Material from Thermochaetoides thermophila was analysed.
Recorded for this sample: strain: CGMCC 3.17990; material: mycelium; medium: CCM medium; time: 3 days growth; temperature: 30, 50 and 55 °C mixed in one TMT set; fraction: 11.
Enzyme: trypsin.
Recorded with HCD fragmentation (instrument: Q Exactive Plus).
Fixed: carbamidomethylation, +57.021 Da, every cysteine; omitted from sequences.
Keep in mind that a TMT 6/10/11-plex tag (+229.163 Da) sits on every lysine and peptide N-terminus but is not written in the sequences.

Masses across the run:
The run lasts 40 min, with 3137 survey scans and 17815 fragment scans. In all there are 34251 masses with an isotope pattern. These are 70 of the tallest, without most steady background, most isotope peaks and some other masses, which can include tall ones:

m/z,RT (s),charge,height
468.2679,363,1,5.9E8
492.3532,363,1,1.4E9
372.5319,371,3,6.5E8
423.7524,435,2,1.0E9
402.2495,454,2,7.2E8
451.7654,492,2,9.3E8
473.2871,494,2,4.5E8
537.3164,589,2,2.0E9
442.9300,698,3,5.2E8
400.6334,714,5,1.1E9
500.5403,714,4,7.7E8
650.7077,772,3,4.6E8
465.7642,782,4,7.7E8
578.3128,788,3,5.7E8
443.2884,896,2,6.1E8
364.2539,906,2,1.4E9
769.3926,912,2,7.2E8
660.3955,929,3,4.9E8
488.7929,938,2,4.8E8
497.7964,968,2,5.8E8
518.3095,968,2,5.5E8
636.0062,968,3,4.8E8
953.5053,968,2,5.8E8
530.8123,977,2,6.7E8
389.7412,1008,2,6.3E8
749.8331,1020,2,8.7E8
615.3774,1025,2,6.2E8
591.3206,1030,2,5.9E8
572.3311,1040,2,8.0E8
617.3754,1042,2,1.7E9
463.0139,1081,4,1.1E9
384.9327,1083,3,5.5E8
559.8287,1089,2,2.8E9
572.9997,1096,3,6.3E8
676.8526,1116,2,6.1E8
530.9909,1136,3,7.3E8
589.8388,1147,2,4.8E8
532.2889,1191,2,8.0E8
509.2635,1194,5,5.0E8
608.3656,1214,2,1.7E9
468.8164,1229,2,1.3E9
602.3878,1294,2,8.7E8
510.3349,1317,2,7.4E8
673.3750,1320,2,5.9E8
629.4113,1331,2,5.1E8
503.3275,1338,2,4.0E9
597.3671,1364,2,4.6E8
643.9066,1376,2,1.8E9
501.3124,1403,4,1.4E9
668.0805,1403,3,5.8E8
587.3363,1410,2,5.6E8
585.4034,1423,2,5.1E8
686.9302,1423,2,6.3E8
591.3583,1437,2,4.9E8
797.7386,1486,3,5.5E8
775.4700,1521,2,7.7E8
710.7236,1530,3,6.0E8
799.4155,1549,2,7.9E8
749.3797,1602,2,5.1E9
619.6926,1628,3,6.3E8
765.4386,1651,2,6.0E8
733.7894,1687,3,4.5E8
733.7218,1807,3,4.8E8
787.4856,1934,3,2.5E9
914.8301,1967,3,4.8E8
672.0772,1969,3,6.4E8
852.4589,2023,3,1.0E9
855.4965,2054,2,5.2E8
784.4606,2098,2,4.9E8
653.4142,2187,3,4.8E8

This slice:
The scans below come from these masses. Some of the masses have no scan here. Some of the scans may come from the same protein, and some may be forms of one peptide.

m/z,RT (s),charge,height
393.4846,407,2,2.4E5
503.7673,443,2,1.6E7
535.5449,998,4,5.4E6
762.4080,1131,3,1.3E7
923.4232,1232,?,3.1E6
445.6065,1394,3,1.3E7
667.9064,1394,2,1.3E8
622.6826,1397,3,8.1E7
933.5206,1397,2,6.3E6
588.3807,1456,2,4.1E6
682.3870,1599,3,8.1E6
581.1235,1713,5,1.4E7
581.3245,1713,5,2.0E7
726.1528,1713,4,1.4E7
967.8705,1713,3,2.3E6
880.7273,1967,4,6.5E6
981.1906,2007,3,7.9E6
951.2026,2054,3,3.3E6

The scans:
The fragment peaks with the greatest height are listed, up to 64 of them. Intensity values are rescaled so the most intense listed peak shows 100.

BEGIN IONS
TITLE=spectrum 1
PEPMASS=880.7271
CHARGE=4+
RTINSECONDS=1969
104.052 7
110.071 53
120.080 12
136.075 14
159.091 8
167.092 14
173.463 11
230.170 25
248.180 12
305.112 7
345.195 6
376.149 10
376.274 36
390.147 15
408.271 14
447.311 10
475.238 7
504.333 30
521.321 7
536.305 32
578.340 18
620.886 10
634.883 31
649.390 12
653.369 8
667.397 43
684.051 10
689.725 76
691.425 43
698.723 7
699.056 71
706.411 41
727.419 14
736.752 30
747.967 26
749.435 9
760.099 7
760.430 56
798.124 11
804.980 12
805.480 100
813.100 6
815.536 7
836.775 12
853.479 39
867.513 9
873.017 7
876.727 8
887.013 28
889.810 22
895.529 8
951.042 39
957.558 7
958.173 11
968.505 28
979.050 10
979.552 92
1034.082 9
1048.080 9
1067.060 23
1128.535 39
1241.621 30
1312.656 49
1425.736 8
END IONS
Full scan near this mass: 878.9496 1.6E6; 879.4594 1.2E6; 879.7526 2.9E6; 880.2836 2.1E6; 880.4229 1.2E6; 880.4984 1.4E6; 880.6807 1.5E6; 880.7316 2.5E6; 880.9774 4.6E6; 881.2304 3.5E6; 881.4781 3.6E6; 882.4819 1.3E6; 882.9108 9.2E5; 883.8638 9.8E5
Peptide matches:
- DLKPENILLDYQGHIALCDFGLCK [0.99]
Source protein: non-specific serine/threonine protein kinase (CTHT_0035130, G0S6P6, Chaetomium thermophilum)
Assignments:
376.27	y1 +K
536.31	y2 +C
649.39	y3 +L
706.41	y4 +G
853.48	y5 +F
968.51	y6 +D
1128.54	y7 +C
1241.62	y8 +L
1312.66	y9 +A
1425.74	y10 +I
345.20	b1 +D
815.54	b3 +LK
408.27	b3++
521.32	b5++ +PE
578.34	b6++ +N
634.88	b7++ +I
691.43	b8++ +L
747.97	b9++ +L
805.48	b10++ +D
887.01	b11++ +Y
951.04	b12++ +Q
979.55	b13++ +G
1048.08	b14++ +H
699.06	b14+++
736.75	b15+++ +I
760.43	b16+++ +A
798.12	b17+++ +L
889.81	b19+++ +CD
110.07	immonium H
120.08	immonium F
136.08	immonium Y
230.17	cleaved tag

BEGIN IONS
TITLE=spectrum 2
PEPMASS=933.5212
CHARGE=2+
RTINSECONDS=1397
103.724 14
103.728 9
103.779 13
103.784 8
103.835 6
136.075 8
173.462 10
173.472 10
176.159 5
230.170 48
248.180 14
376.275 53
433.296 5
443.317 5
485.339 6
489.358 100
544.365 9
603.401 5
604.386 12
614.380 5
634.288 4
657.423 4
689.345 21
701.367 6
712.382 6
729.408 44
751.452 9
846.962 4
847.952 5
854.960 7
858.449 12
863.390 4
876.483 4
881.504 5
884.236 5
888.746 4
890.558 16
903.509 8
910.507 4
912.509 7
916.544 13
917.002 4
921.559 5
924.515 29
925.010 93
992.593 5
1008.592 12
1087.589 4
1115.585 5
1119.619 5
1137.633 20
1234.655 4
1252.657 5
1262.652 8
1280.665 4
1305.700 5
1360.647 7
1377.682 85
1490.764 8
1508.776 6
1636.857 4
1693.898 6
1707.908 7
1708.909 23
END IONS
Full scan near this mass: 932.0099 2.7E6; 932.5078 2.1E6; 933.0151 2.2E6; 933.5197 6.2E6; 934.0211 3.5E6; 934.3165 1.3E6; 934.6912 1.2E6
Peptide matches:
- VREDESGIFDIK [0.99]
Source protein: Aspartate-semialdehyde dehydrogenase (CTHT_0014710, G0S1T1, Chaetomium thermophilum)
Assignments:
376.28	y1 +K
489.36	y2 +I
604.39	y3 +D
751.45	y4 +F
921.56	y6 +GI
1008.59	y7 +S
1137.63	y8 +E
1252.66	y9 +D
485.34	b2 +VR
614.38	b3 +E
729.41	b4 +D
858.45	b5 +E
1115.59	b8 +SGI
1262.65	b9 +F
1377.68	b10 +D
689.35	b10++
1490.76	b11 +I
1119.62	y8-H2O
1234.66	y9-H2O
712.38	b4-NH3
1360.65	b10-NH3
1087.59	a8
924.52	precursor-H2O++
925.01	precursor-NH3++
230.17	cleaved tag

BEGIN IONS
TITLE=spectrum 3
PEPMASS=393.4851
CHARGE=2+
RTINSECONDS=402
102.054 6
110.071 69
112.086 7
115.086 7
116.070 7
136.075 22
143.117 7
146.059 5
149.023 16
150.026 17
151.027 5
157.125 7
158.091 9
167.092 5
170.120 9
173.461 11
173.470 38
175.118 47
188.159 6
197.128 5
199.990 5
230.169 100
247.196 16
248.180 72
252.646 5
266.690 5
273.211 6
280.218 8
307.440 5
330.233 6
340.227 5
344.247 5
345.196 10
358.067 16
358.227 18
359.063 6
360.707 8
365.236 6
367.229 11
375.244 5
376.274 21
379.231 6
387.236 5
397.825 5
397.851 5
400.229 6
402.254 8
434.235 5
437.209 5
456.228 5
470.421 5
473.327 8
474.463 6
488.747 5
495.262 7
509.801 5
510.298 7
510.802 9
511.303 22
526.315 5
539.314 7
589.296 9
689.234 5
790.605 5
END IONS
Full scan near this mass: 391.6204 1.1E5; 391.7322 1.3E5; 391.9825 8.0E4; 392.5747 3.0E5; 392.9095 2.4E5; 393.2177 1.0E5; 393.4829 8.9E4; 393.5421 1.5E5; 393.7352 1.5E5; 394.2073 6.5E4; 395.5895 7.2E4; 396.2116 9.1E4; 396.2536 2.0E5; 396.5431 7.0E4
Peptide matches: unassigned

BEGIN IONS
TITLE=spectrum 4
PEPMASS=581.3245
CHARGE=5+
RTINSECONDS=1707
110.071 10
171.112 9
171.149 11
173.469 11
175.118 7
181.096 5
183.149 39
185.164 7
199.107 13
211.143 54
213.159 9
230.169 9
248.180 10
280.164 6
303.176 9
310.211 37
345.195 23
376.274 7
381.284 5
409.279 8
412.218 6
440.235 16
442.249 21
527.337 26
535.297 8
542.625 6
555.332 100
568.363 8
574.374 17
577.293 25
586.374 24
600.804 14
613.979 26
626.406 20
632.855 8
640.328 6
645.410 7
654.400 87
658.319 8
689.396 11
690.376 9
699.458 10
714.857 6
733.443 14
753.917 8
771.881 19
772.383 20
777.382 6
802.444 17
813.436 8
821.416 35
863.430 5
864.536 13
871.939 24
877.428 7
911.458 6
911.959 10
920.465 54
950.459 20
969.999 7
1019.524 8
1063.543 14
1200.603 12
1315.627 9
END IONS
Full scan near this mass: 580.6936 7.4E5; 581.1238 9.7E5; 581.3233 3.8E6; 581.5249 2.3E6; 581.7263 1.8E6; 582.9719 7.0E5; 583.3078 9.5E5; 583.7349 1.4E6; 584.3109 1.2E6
Peptide matches:
- DPLVPLVVPTVNLDHLEMIHHQR picked at isotope +1 [0.99]
Source protein: Aspartate-semialdehyde dehydrogenase (CTHT_0014710, G0S1T1, Chaetomium thermophilum)
Assignments:
175.12	y1 +R
303.18	y2 +Q
440.24	y3 +H
577.29	y4 +H
690.38	y5 +I
821.42	y6 +M
950.46	y7 +E
1063.54	y8 +L
1200.60	y9 +H
600.80	y9++
1315.63	y10 +D
658.32	y10++
714.86	y11++ +L
771.88	y12++ +N
871.94	y14++ +TV
920.47	y15++ +P
613.98	y15+++
970.00	y16++ +V
1019.52	y17++ +V
345.20	b1 +D
442.25	b2 +P
555.33	b3 +L
654.40	b4 +V
864.54	b6 +PL
863.43	y14-NH3++
911.46	y15-H2O++
911.96	y15-NH3++
733.44	b5-H2O
527.34	a3
626.41	a4
171.11	internal PT-CO
181.10	internal PT-H2O
183.15	internal PL-CO
185.16	internal LV-CO
199.11	internal PT
211.14	internal PL
213.16	internal LV
310.21	internal PLV
409.28	internal VPLV
412.22	internal PTVN
640.33	internal PTVNLD
110.07	immonium H
230.17	cleaved tag
772.38	y12++ iso1

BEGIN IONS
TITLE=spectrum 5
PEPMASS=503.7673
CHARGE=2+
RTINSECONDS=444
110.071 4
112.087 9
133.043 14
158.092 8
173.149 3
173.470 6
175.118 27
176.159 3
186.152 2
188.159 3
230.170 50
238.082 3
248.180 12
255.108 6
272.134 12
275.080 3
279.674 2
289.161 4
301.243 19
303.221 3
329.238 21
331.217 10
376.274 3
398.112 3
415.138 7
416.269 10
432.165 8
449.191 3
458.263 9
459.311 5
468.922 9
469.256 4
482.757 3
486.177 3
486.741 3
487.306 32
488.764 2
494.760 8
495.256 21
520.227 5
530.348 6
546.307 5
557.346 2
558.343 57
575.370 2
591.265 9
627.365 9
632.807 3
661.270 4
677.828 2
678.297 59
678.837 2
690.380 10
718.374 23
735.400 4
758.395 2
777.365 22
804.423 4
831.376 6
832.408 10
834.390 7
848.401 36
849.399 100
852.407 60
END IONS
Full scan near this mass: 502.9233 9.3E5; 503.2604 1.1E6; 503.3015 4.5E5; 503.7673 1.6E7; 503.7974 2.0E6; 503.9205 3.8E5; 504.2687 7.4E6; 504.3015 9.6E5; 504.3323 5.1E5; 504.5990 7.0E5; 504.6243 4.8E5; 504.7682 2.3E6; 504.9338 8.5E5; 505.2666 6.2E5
Peptide matches:
- VSAACNR [0.99]
Source protein: Aspartate-semialdehyde dehydrogenase (CTHT_0014710, G0S1T1, Chaetomium thermophilum)
Assignments:
175.12	y1 +R
289.16	y2 +N
449.19	y3 +C
520.23	y4 +A
591.27	y5 +A
678.30	y6 +S
329.24	b1 +V
416.27	b2 +S
487.31	b3 +A
558.34	b4 +A
718.37	b5 +C
158.09	y1-NH3
272.13	y2-NH3
432.17	y3-NH3
661.27	y6-NH3
301.24	a1
459.31	a3
530.35	a4
690.38	a5
494.76	precursor-H2O++
495.26	precursor-NH3++
275.08	internal CN
112.09	immonium R-NH3
133.04	immonium C(cam)
230.17	cleaved tag

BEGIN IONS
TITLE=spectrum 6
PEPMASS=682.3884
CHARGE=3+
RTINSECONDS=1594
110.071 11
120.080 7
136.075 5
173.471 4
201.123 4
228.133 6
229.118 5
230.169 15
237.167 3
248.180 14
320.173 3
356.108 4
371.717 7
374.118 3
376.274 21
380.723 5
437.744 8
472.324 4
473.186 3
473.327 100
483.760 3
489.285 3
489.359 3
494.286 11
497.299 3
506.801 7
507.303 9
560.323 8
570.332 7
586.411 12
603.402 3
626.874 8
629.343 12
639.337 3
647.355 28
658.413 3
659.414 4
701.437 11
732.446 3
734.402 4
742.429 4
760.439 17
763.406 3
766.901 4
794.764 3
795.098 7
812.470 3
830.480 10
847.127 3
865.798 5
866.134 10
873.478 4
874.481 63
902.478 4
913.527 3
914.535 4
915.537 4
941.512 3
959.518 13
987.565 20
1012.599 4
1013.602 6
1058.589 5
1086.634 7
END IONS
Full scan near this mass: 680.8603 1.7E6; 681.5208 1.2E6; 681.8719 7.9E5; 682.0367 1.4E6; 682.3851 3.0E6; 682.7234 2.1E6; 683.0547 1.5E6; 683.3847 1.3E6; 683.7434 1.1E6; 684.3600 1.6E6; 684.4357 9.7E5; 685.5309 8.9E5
Peptide matches:
- TSAASINIVEEDLPK [0.99]
Source protein: WD40 repeat-containing protein (CTHT_0004520, G0RXW4, Chaetomium thermophilum)
Assignments:
376.27	y1 +K
473.33	y2 +P
237.17	y2++
586.41	y3 +L
701.44	y4 +D
830.48	y5 +E
959.52	y6 +E
1058.59	y7 +V
489.29	b3 +TSA
560.32	b4 +A
647.36	b5 +S
760.44	b6 +I
874.48	b7 +N
987.57	b8 +I
1086.63	b9 +V
812.47	y5-H2O
941.51	y6-H2O
629.34	b5-H2O
742.43	b6-H2O
732.45	a6
201.12	internal SI
228.13	internal IN
229.12	internal VE
356.11	internal EED-H2O
374.12	internal EED
473.19	internal VEED
230.17	cleaved tag

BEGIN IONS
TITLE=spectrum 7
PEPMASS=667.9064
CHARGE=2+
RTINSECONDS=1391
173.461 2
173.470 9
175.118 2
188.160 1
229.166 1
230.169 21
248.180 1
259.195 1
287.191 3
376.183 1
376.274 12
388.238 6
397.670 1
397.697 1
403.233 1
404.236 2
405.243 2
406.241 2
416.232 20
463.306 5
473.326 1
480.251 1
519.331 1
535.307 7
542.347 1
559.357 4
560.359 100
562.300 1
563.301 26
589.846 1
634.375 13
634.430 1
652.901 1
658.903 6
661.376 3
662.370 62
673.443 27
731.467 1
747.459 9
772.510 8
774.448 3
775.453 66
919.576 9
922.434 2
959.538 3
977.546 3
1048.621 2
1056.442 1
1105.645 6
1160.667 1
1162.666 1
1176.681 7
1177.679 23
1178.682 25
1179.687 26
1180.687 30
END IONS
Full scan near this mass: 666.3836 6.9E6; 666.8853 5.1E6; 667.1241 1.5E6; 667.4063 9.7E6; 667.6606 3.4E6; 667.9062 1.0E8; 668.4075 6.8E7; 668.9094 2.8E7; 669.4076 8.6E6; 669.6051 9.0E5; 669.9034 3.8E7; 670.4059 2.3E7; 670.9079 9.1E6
Peptide matches:
- GEFVIPSK [0.99]
Source protein: Kynureninase (BNA5, G0S6V5, Chaetomium thermophilum)
Assignments:
376.27	y1 +K
463.31	y2 +S
560.36	y3 +P
673.44	y4 +I
772.51	y5 +V
919.58	y6 +F
1048.62	y7 +E
287.19	b1 +G
416.23	b2 +E
563.30	b3 +F
662.37	b4 +V
775.45	b5 +I
959.54	b7 +PS
542.35	y3-H2O
259.20	a1
388.24	a2
535.31	a3
634.38	a4
747.46	a5
658.90	precursor-H2O++
376.18	internal EFV
230.17	cleaved tag

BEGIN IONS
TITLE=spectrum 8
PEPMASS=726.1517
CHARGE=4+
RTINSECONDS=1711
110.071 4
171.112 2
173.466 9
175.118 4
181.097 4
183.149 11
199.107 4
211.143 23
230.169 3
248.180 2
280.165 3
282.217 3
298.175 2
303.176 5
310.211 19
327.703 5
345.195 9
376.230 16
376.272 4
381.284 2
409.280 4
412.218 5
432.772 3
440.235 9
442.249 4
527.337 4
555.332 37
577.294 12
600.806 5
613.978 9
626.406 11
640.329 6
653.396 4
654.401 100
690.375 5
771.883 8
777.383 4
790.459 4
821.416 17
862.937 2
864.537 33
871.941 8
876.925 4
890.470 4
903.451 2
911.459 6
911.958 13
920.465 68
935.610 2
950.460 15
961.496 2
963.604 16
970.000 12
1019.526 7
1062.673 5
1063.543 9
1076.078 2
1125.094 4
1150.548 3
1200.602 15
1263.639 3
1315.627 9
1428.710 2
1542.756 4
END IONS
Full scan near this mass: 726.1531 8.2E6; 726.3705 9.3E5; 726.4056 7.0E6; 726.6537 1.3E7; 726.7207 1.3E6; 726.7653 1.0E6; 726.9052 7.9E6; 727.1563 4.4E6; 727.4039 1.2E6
Peptide matches:
- DPLVPLVVPTVNLDHLEMIHHQR [0.99]
Source protein: Aspartate-semialdehyde dehydrogenase (CTHT_0014710, G0S1T1, Chaetomium thermophilum)
Assignments:
175.12	y1 +R
303.18	y2 +Q
440.24	y3 +H
577.29	y4 +H
690.38	y5 +I
821.42	y6 +M
950.46	y7 +E
1063.54	y8 +L
1200.60	y9 +H
600.81	y9++
1315.63	y10 +D
1428.71	y11 +L
1542.76	y12 +N
771.88	y12++
871.94	y14++ +TV
920.47	y15++ +P
613.98	y15+++
970.00	y16++ +V
1019.53	y17++ +V
1076.08	y18++ +L
345.20	b1 +D
442.25	b2 +P
555.33	b3 +L
654.40	b4 +V
864.54	b6 +PL
963.60	b7 +V
1062.67	b8 +V
862.94	y14-H2O++
911.46	y15-H2O++
911.96	y15-NH3++
527.34	a3
626.41	a4
935.61	a7
171.11	internal PT-CO
181.10	internal PT-H2O
183.15	internal PL-CO
199.11	internal PT
211.14	internal PL
280.17	internal VPT-H2O
298.18	internal VPT
310.21	internal PLV
409.28	internal VPLV
412.22	internal PTVN
640.33	internal PTVNLD
110.07	immonium H
230.17	cleaved tag

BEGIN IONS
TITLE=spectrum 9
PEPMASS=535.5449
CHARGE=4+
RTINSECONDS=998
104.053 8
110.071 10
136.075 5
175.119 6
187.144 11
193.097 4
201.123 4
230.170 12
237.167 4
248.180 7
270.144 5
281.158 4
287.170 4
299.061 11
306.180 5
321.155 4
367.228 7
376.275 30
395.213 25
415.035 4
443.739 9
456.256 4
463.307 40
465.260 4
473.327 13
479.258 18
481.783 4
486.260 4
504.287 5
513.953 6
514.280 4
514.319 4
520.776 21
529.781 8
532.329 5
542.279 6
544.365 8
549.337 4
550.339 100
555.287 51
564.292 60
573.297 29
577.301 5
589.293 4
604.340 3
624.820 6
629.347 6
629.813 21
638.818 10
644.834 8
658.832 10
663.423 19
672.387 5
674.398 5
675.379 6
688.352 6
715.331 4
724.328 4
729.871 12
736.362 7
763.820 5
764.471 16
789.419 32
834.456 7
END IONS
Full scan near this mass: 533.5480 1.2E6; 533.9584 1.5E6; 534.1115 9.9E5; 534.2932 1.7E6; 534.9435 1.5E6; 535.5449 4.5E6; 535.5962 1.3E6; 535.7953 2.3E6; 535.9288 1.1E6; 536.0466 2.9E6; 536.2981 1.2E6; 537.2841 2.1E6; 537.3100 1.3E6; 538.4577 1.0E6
Peptide matches:
- HHGLDPATSMVTISSK [0.99]
Source protein: Kynureninase (BNA5, G0S6V5, Chaetomium thermophilum)
Assignments:
376.28	y1 +K
463.31	y2 +S
550.34	y3 +S
663.42	y4 +I
764.47	y5 +T
367.23	b1 +H
504.29	b2 +H
281.16	b3++ +G
674.40	b4 +L
789.42	b5 +D
395.21	b5++
443.74	b6++ +P
479.26	b7++ +A
529.78	b8++ +T
573.30	b9++ +S
638.82	b10++ +M
688.35	b11++ +V
532.33	y3-H2O
520.78	b8-H2O++
564.29	b9-H2O++
629.81	b10-H2O++
729.87	b12-H2O++
201.12	internal VT
270.14	internal PAT
104.05	immonium M
110.07	immonium H
230.17	cleaved tag

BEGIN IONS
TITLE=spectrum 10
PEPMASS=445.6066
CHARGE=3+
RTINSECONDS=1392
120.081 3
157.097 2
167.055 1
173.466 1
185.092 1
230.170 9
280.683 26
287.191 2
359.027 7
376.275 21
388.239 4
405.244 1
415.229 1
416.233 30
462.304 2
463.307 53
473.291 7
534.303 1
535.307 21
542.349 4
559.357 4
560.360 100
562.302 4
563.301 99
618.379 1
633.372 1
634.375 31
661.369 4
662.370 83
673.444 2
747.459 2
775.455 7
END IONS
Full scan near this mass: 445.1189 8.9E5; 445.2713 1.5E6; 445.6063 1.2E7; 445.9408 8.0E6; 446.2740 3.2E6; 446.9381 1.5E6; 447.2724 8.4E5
The same neutral mass as scan 7, in a different charge state and at about the same time. The peaks in common include scan 7's b2, b3, b4, b5, y1, y2, y3 and y4.
Peptide matches:
- GEFVIPSK [0.99]
Source protein: Kynureninase (BNA5, G0S6V5, Chaetomium thermophilum)
Assignments:
376.28	y1 +K
463.31	y2 +S
560.36	y3 +P
280.68	y3++
673.44	y4 +I
287.19	b1 +G
416.23	b2 +E
563.30	b3 +F
662.37	b4 +V
775.46	b5 +I
542.35	y3-H2O
388.24	a2
535.31	a3
634.38	a4
747.46	a5
157.10	internal PS-CO
185.09	internal PS
120.08	immonium F
230.17	cleaved tag

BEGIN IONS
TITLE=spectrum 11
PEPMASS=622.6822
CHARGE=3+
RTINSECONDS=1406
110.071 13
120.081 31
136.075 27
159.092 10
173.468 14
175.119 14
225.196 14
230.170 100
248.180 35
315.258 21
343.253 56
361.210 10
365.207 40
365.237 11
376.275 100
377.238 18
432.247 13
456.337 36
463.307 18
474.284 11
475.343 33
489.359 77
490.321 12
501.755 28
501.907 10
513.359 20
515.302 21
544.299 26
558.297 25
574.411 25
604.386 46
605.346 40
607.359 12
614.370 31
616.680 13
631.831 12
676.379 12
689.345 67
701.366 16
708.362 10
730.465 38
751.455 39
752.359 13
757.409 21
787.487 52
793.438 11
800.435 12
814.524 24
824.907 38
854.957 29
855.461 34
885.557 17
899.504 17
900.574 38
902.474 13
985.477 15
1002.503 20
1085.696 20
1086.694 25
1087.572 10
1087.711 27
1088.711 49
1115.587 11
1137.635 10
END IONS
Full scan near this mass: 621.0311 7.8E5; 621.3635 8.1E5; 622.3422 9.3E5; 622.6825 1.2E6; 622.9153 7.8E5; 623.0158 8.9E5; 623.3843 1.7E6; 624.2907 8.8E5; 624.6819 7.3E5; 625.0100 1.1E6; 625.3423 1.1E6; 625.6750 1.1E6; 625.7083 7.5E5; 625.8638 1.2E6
Same neutral mass as scan 2, in a different charge state and at about the same time. The peaks in common include scan 2's b8, b10++, y1, y2, y3, y4 and y8.
Peptide matches:
- VREDESGIFDIK [0.99]
Source protein: Aspartate-semialdehyde dehydrogenase (CTHT_0014710, G0S1T1, Chaetomium thermophilum)
Assignments:
376.28	y1 +K
489.36	y2 +I
604.39	y3 +D
751.46	y4 +F
1137.64	y8
365.21	b4++
1002.50	b7 +ESG
501.76	b7++
1115.59	b8 +I
558.30	b8++
631.83	b9++ +F
689.35	b10++ +D
985.48	b7-NH3
616.68	precursor-H2O+++
120.08	immonium F
230.17	cleaved tag
Apparently also in the isolation window: LLGPGLSK/2 at m/z 621.91, with b2 456.34, y2 463.31, b3 513.36, y5 730.47, y6 787.49, y7 900.57

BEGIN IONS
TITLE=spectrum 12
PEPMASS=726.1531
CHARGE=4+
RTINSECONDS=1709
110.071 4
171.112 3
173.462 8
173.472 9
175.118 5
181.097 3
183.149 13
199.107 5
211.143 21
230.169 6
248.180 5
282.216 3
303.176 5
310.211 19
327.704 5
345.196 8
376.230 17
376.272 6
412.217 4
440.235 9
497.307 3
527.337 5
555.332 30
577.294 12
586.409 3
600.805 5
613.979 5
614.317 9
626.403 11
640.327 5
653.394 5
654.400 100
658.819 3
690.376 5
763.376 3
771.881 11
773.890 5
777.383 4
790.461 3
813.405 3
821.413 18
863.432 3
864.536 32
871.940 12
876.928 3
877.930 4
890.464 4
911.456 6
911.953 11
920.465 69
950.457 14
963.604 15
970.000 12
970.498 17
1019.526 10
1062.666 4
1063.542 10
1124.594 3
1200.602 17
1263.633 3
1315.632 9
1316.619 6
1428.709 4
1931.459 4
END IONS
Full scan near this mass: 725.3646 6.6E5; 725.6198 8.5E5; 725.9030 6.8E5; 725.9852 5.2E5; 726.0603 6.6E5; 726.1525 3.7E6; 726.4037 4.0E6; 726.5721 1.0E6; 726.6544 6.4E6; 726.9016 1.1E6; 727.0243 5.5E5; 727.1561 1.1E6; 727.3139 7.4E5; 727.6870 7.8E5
Same precursor as scan 8 and at about the same time. Shared peaks include that scan's y10, y11, y12++, y14++, y15++, y15+++, y16++ and y17++.
Peptide matches:
- DPLVPLVVPTVNLDHLEMIHHQR [0.99]
Source protein: Aspartate-semialdehyde dehydrogenase (CTHT_0014710, G0S1T1, Chaetomium thermophilum)
Assignments:
175.12	y1 +R
303.18	y2 +Q
440.24	y3 +H
577.29	y4 +H
690.38	y5 +I
821.41	y6 +M
950.46	y7 +E
1063.54	y8 +L
1200.60	y9 +H
600.81	y9++
1315.63	y10 +D
1428.71	y11 +L
771.88	y12++ +N
871.94	y14++ +TV
920.47	y15++ +P
613.98	y15+++
970.00	y16++ +V
1019.53	y17++ +V
1124.59	y19++ +PL
345.20	b1 +D
555.33	b3 +PL
654.40	b4 +V
864.54	b6 +PL
963.60	b7 +V
1062.67	b8 +V
863.43	y14-NH3++
911.46	y15-H2O++
911.95	y15-NH3++
527.34	a3
626.40	a4
171.11	internal PT-CO
181.10	internal PT-H2O
183.15	internal PL-CO
199.11	internal PT
211.14	internal PL
310.21	internal PLV
412.22	internal PTVN
640.33	internal PTVNLD
110.07	immonium H
230.17	cleaved tag
614.32	y15+++ iso1
970.50	y16++ iso1

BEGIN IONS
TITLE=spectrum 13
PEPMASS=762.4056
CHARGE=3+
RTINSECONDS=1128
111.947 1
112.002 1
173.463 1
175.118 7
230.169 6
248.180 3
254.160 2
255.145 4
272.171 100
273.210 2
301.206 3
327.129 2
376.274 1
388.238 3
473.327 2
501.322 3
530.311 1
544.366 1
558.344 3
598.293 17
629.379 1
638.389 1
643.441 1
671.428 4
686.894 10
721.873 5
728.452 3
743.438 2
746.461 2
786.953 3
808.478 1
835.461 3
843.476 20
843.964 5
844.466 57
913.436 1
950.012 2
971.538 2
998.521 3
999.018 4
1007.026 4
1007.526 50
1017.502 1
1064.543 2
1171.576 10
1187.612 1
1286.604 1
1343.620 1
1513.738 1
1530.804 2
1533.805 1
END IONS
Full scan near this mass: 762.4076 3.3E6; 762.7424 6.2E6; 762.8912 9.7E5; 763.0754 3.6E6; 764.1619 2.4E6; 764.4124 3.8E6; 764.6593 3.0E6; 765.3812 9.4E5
Peptide matches:
- ASLGLGN(+0.98)GKDLSDPNDPR [0.99]
Source protein: Rho GDP-dissociation inhibitor-like protein (CTHT_0036910, G0S7N0, Chaetomium thermophilum)
Assignments:
175.12	y1 +R
272.17	y2 +P
598.29	y5 +PND
913.44	y8 +LSD
721.87	y11++ +GKD
301.21	b1 +A
388.24	b2 +S
501.32	b3 +L
558.34	b4 +G
671.43	b5 +L
728.45	b6 +G
843.48	b7 +N(+0.98)
629.38	b9++ +GK
686.89	b10++ +D
743.44	b11++ +L
786.95	b12++ +S
844.47	b13++ +D
950.01	b15++ +PN
1007.53	b16++ +D
254.16	y2-H2O
255.15	y2-NH3
835.46	b13-H2O++
998.52	b16-H2O++
999.02	b16-NH3++
273.21	a1
473.33	a3
327.13	internal DPN
530.31	internal N(+0.98)GK
230.17	cleaved tag

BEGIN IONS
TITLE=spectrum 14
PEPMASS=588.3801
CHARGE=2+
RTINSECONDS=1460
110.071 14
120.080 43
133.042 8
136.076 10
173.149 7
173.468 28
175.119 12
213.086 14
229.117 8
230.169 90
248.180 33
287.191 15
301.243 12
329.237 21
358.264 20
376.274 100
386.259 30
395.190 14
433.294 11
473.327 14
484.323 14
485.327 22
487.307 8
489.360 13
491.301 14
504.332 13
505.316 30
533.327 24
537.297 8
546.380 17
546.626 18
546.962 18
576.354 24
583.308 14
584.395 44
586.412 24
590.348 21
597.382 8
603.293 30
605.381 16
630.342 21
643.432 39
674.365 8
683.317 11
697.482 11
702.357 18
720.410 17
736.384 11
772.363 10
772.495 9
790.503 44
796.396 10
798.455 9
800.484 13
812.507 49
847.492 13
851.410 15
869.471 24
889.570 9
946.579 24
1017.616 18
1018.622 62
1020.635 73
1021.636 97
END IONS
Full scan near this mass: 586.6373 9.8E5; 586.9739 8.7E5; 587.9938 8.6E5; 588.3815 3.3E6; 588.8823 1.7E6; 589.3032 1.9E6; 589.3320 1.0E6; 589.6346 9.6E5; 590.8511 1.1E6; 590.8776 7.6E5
Peptide matches:
- GVFGPLK [0.99]
Source protein: WD40 repeat-containing protein (CTHT_0004520, G0RXW4, Chaetomium thermophilum)
Assignments:
376.27	y1 +K
489.36	y2 +L
586.41	y3 +P
643.43	y4 +G
790.50	y5 +F
889.57	y6 +V
287.19	b1 +G
386.26	b2 +V
533.33	b3 +F
590.35	b4 +G
800.48	b6 +PL
358.26	a2
772.50	a6
120.08	immonium F
230.17	cleaved tag
Apparently also in the isolation window: VVGVIDVDCAEK/3 at m/z 588.00, with b3 485.33, y2 505.32, y3 576.35, b4 584.40, b5 697.48, y4 736.38, b6 812.51, y5 851.41

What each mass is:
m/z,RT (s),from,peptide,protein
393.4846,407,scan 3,unknown,-
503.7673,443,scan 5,VSAACNR,Aspartate-semialdehyde dehydrogenase (G0S1T1)
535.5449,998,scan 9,HHGLDPATSMVTISSK,BNA5
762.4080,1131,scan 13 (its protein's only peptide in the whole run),ASLGLGN(+0.98)GKDLSDPNDPR,Rho GDP-dissociation inhibitor-like protein (G0S7N0) (rests on one peptide)
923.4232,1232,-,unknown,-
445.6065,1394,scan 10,GEFVIPSK,BNA5
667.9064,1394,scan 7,GEFVIPSK,BNA5
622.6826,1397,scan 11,VREDESGIFDIK,Aspartate-semialdehyde dehydrogenase (G0S1T1)
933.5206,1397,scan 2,VREDESGIFDIK,Aspartate-semialdehyde dehydrogenase (G0S1T1)
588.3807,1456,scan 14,GVFGPLK,WD40 repeat-containing protein (G0RXW4)
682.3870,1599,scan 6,TSAASINIVEEDLPK,WD40 repeat-containing protein (G0RXW4)
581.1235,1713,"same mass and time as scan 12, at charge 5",DPLVPLVVPTVNLDHLEMIHHQR,Aspartate-semialdehyde dehydrogenase (G0S1T1)
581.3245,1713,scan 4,DPLVPLVVPTVNLDHLEMIHHQR picked at isotope +1,Aspartate-semialdehyde dehydrogenase (G0S1T1)
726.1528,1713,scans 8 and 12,DPLVPLVVPTVNLDHLEMIHHQR,Aspartate-semialdehyde dehydrogenase (G0S1T1)
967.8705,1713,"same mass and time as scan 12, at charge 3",DPLVPLVVPTVNLDHLEMIHHQR,Aspartate-semialdehyde dehydrogenase (G0S1T1)
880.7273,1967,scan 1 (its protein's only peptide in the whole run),DLKPENILLDYQGHIALCDFGLCK,non-specific serine/threonine protein kinase (G0S6P6) (rests on one peptide)
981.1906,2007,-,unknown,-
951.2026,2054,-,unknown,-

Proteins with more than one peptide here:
- Scans 2, 4, 5, 8, 11 and 12: 3 peptides of Aspartate-semialdehyde dehydrogenase (CTHT_0014710, G0S1T1, Chaetomium thermophilum). These scans cover residues 116-138, 238-244 and 322-333 of its 362 residues.
- Scans 6 and 14: 2 peptides of WD40 repeat-containing protein (CTHT_0004520, G0RXW4, Chaetomium thermophilum). These scans cover residues 181-187 and 378-392 of its 708 residues.
- Scans 7, 9 and 10: 2 peptides of Kynureninase (BNA5, G0S6V5, Chaetomium thermophilum). These scans cover residues 30-37 and 181-196 of its 476 residues.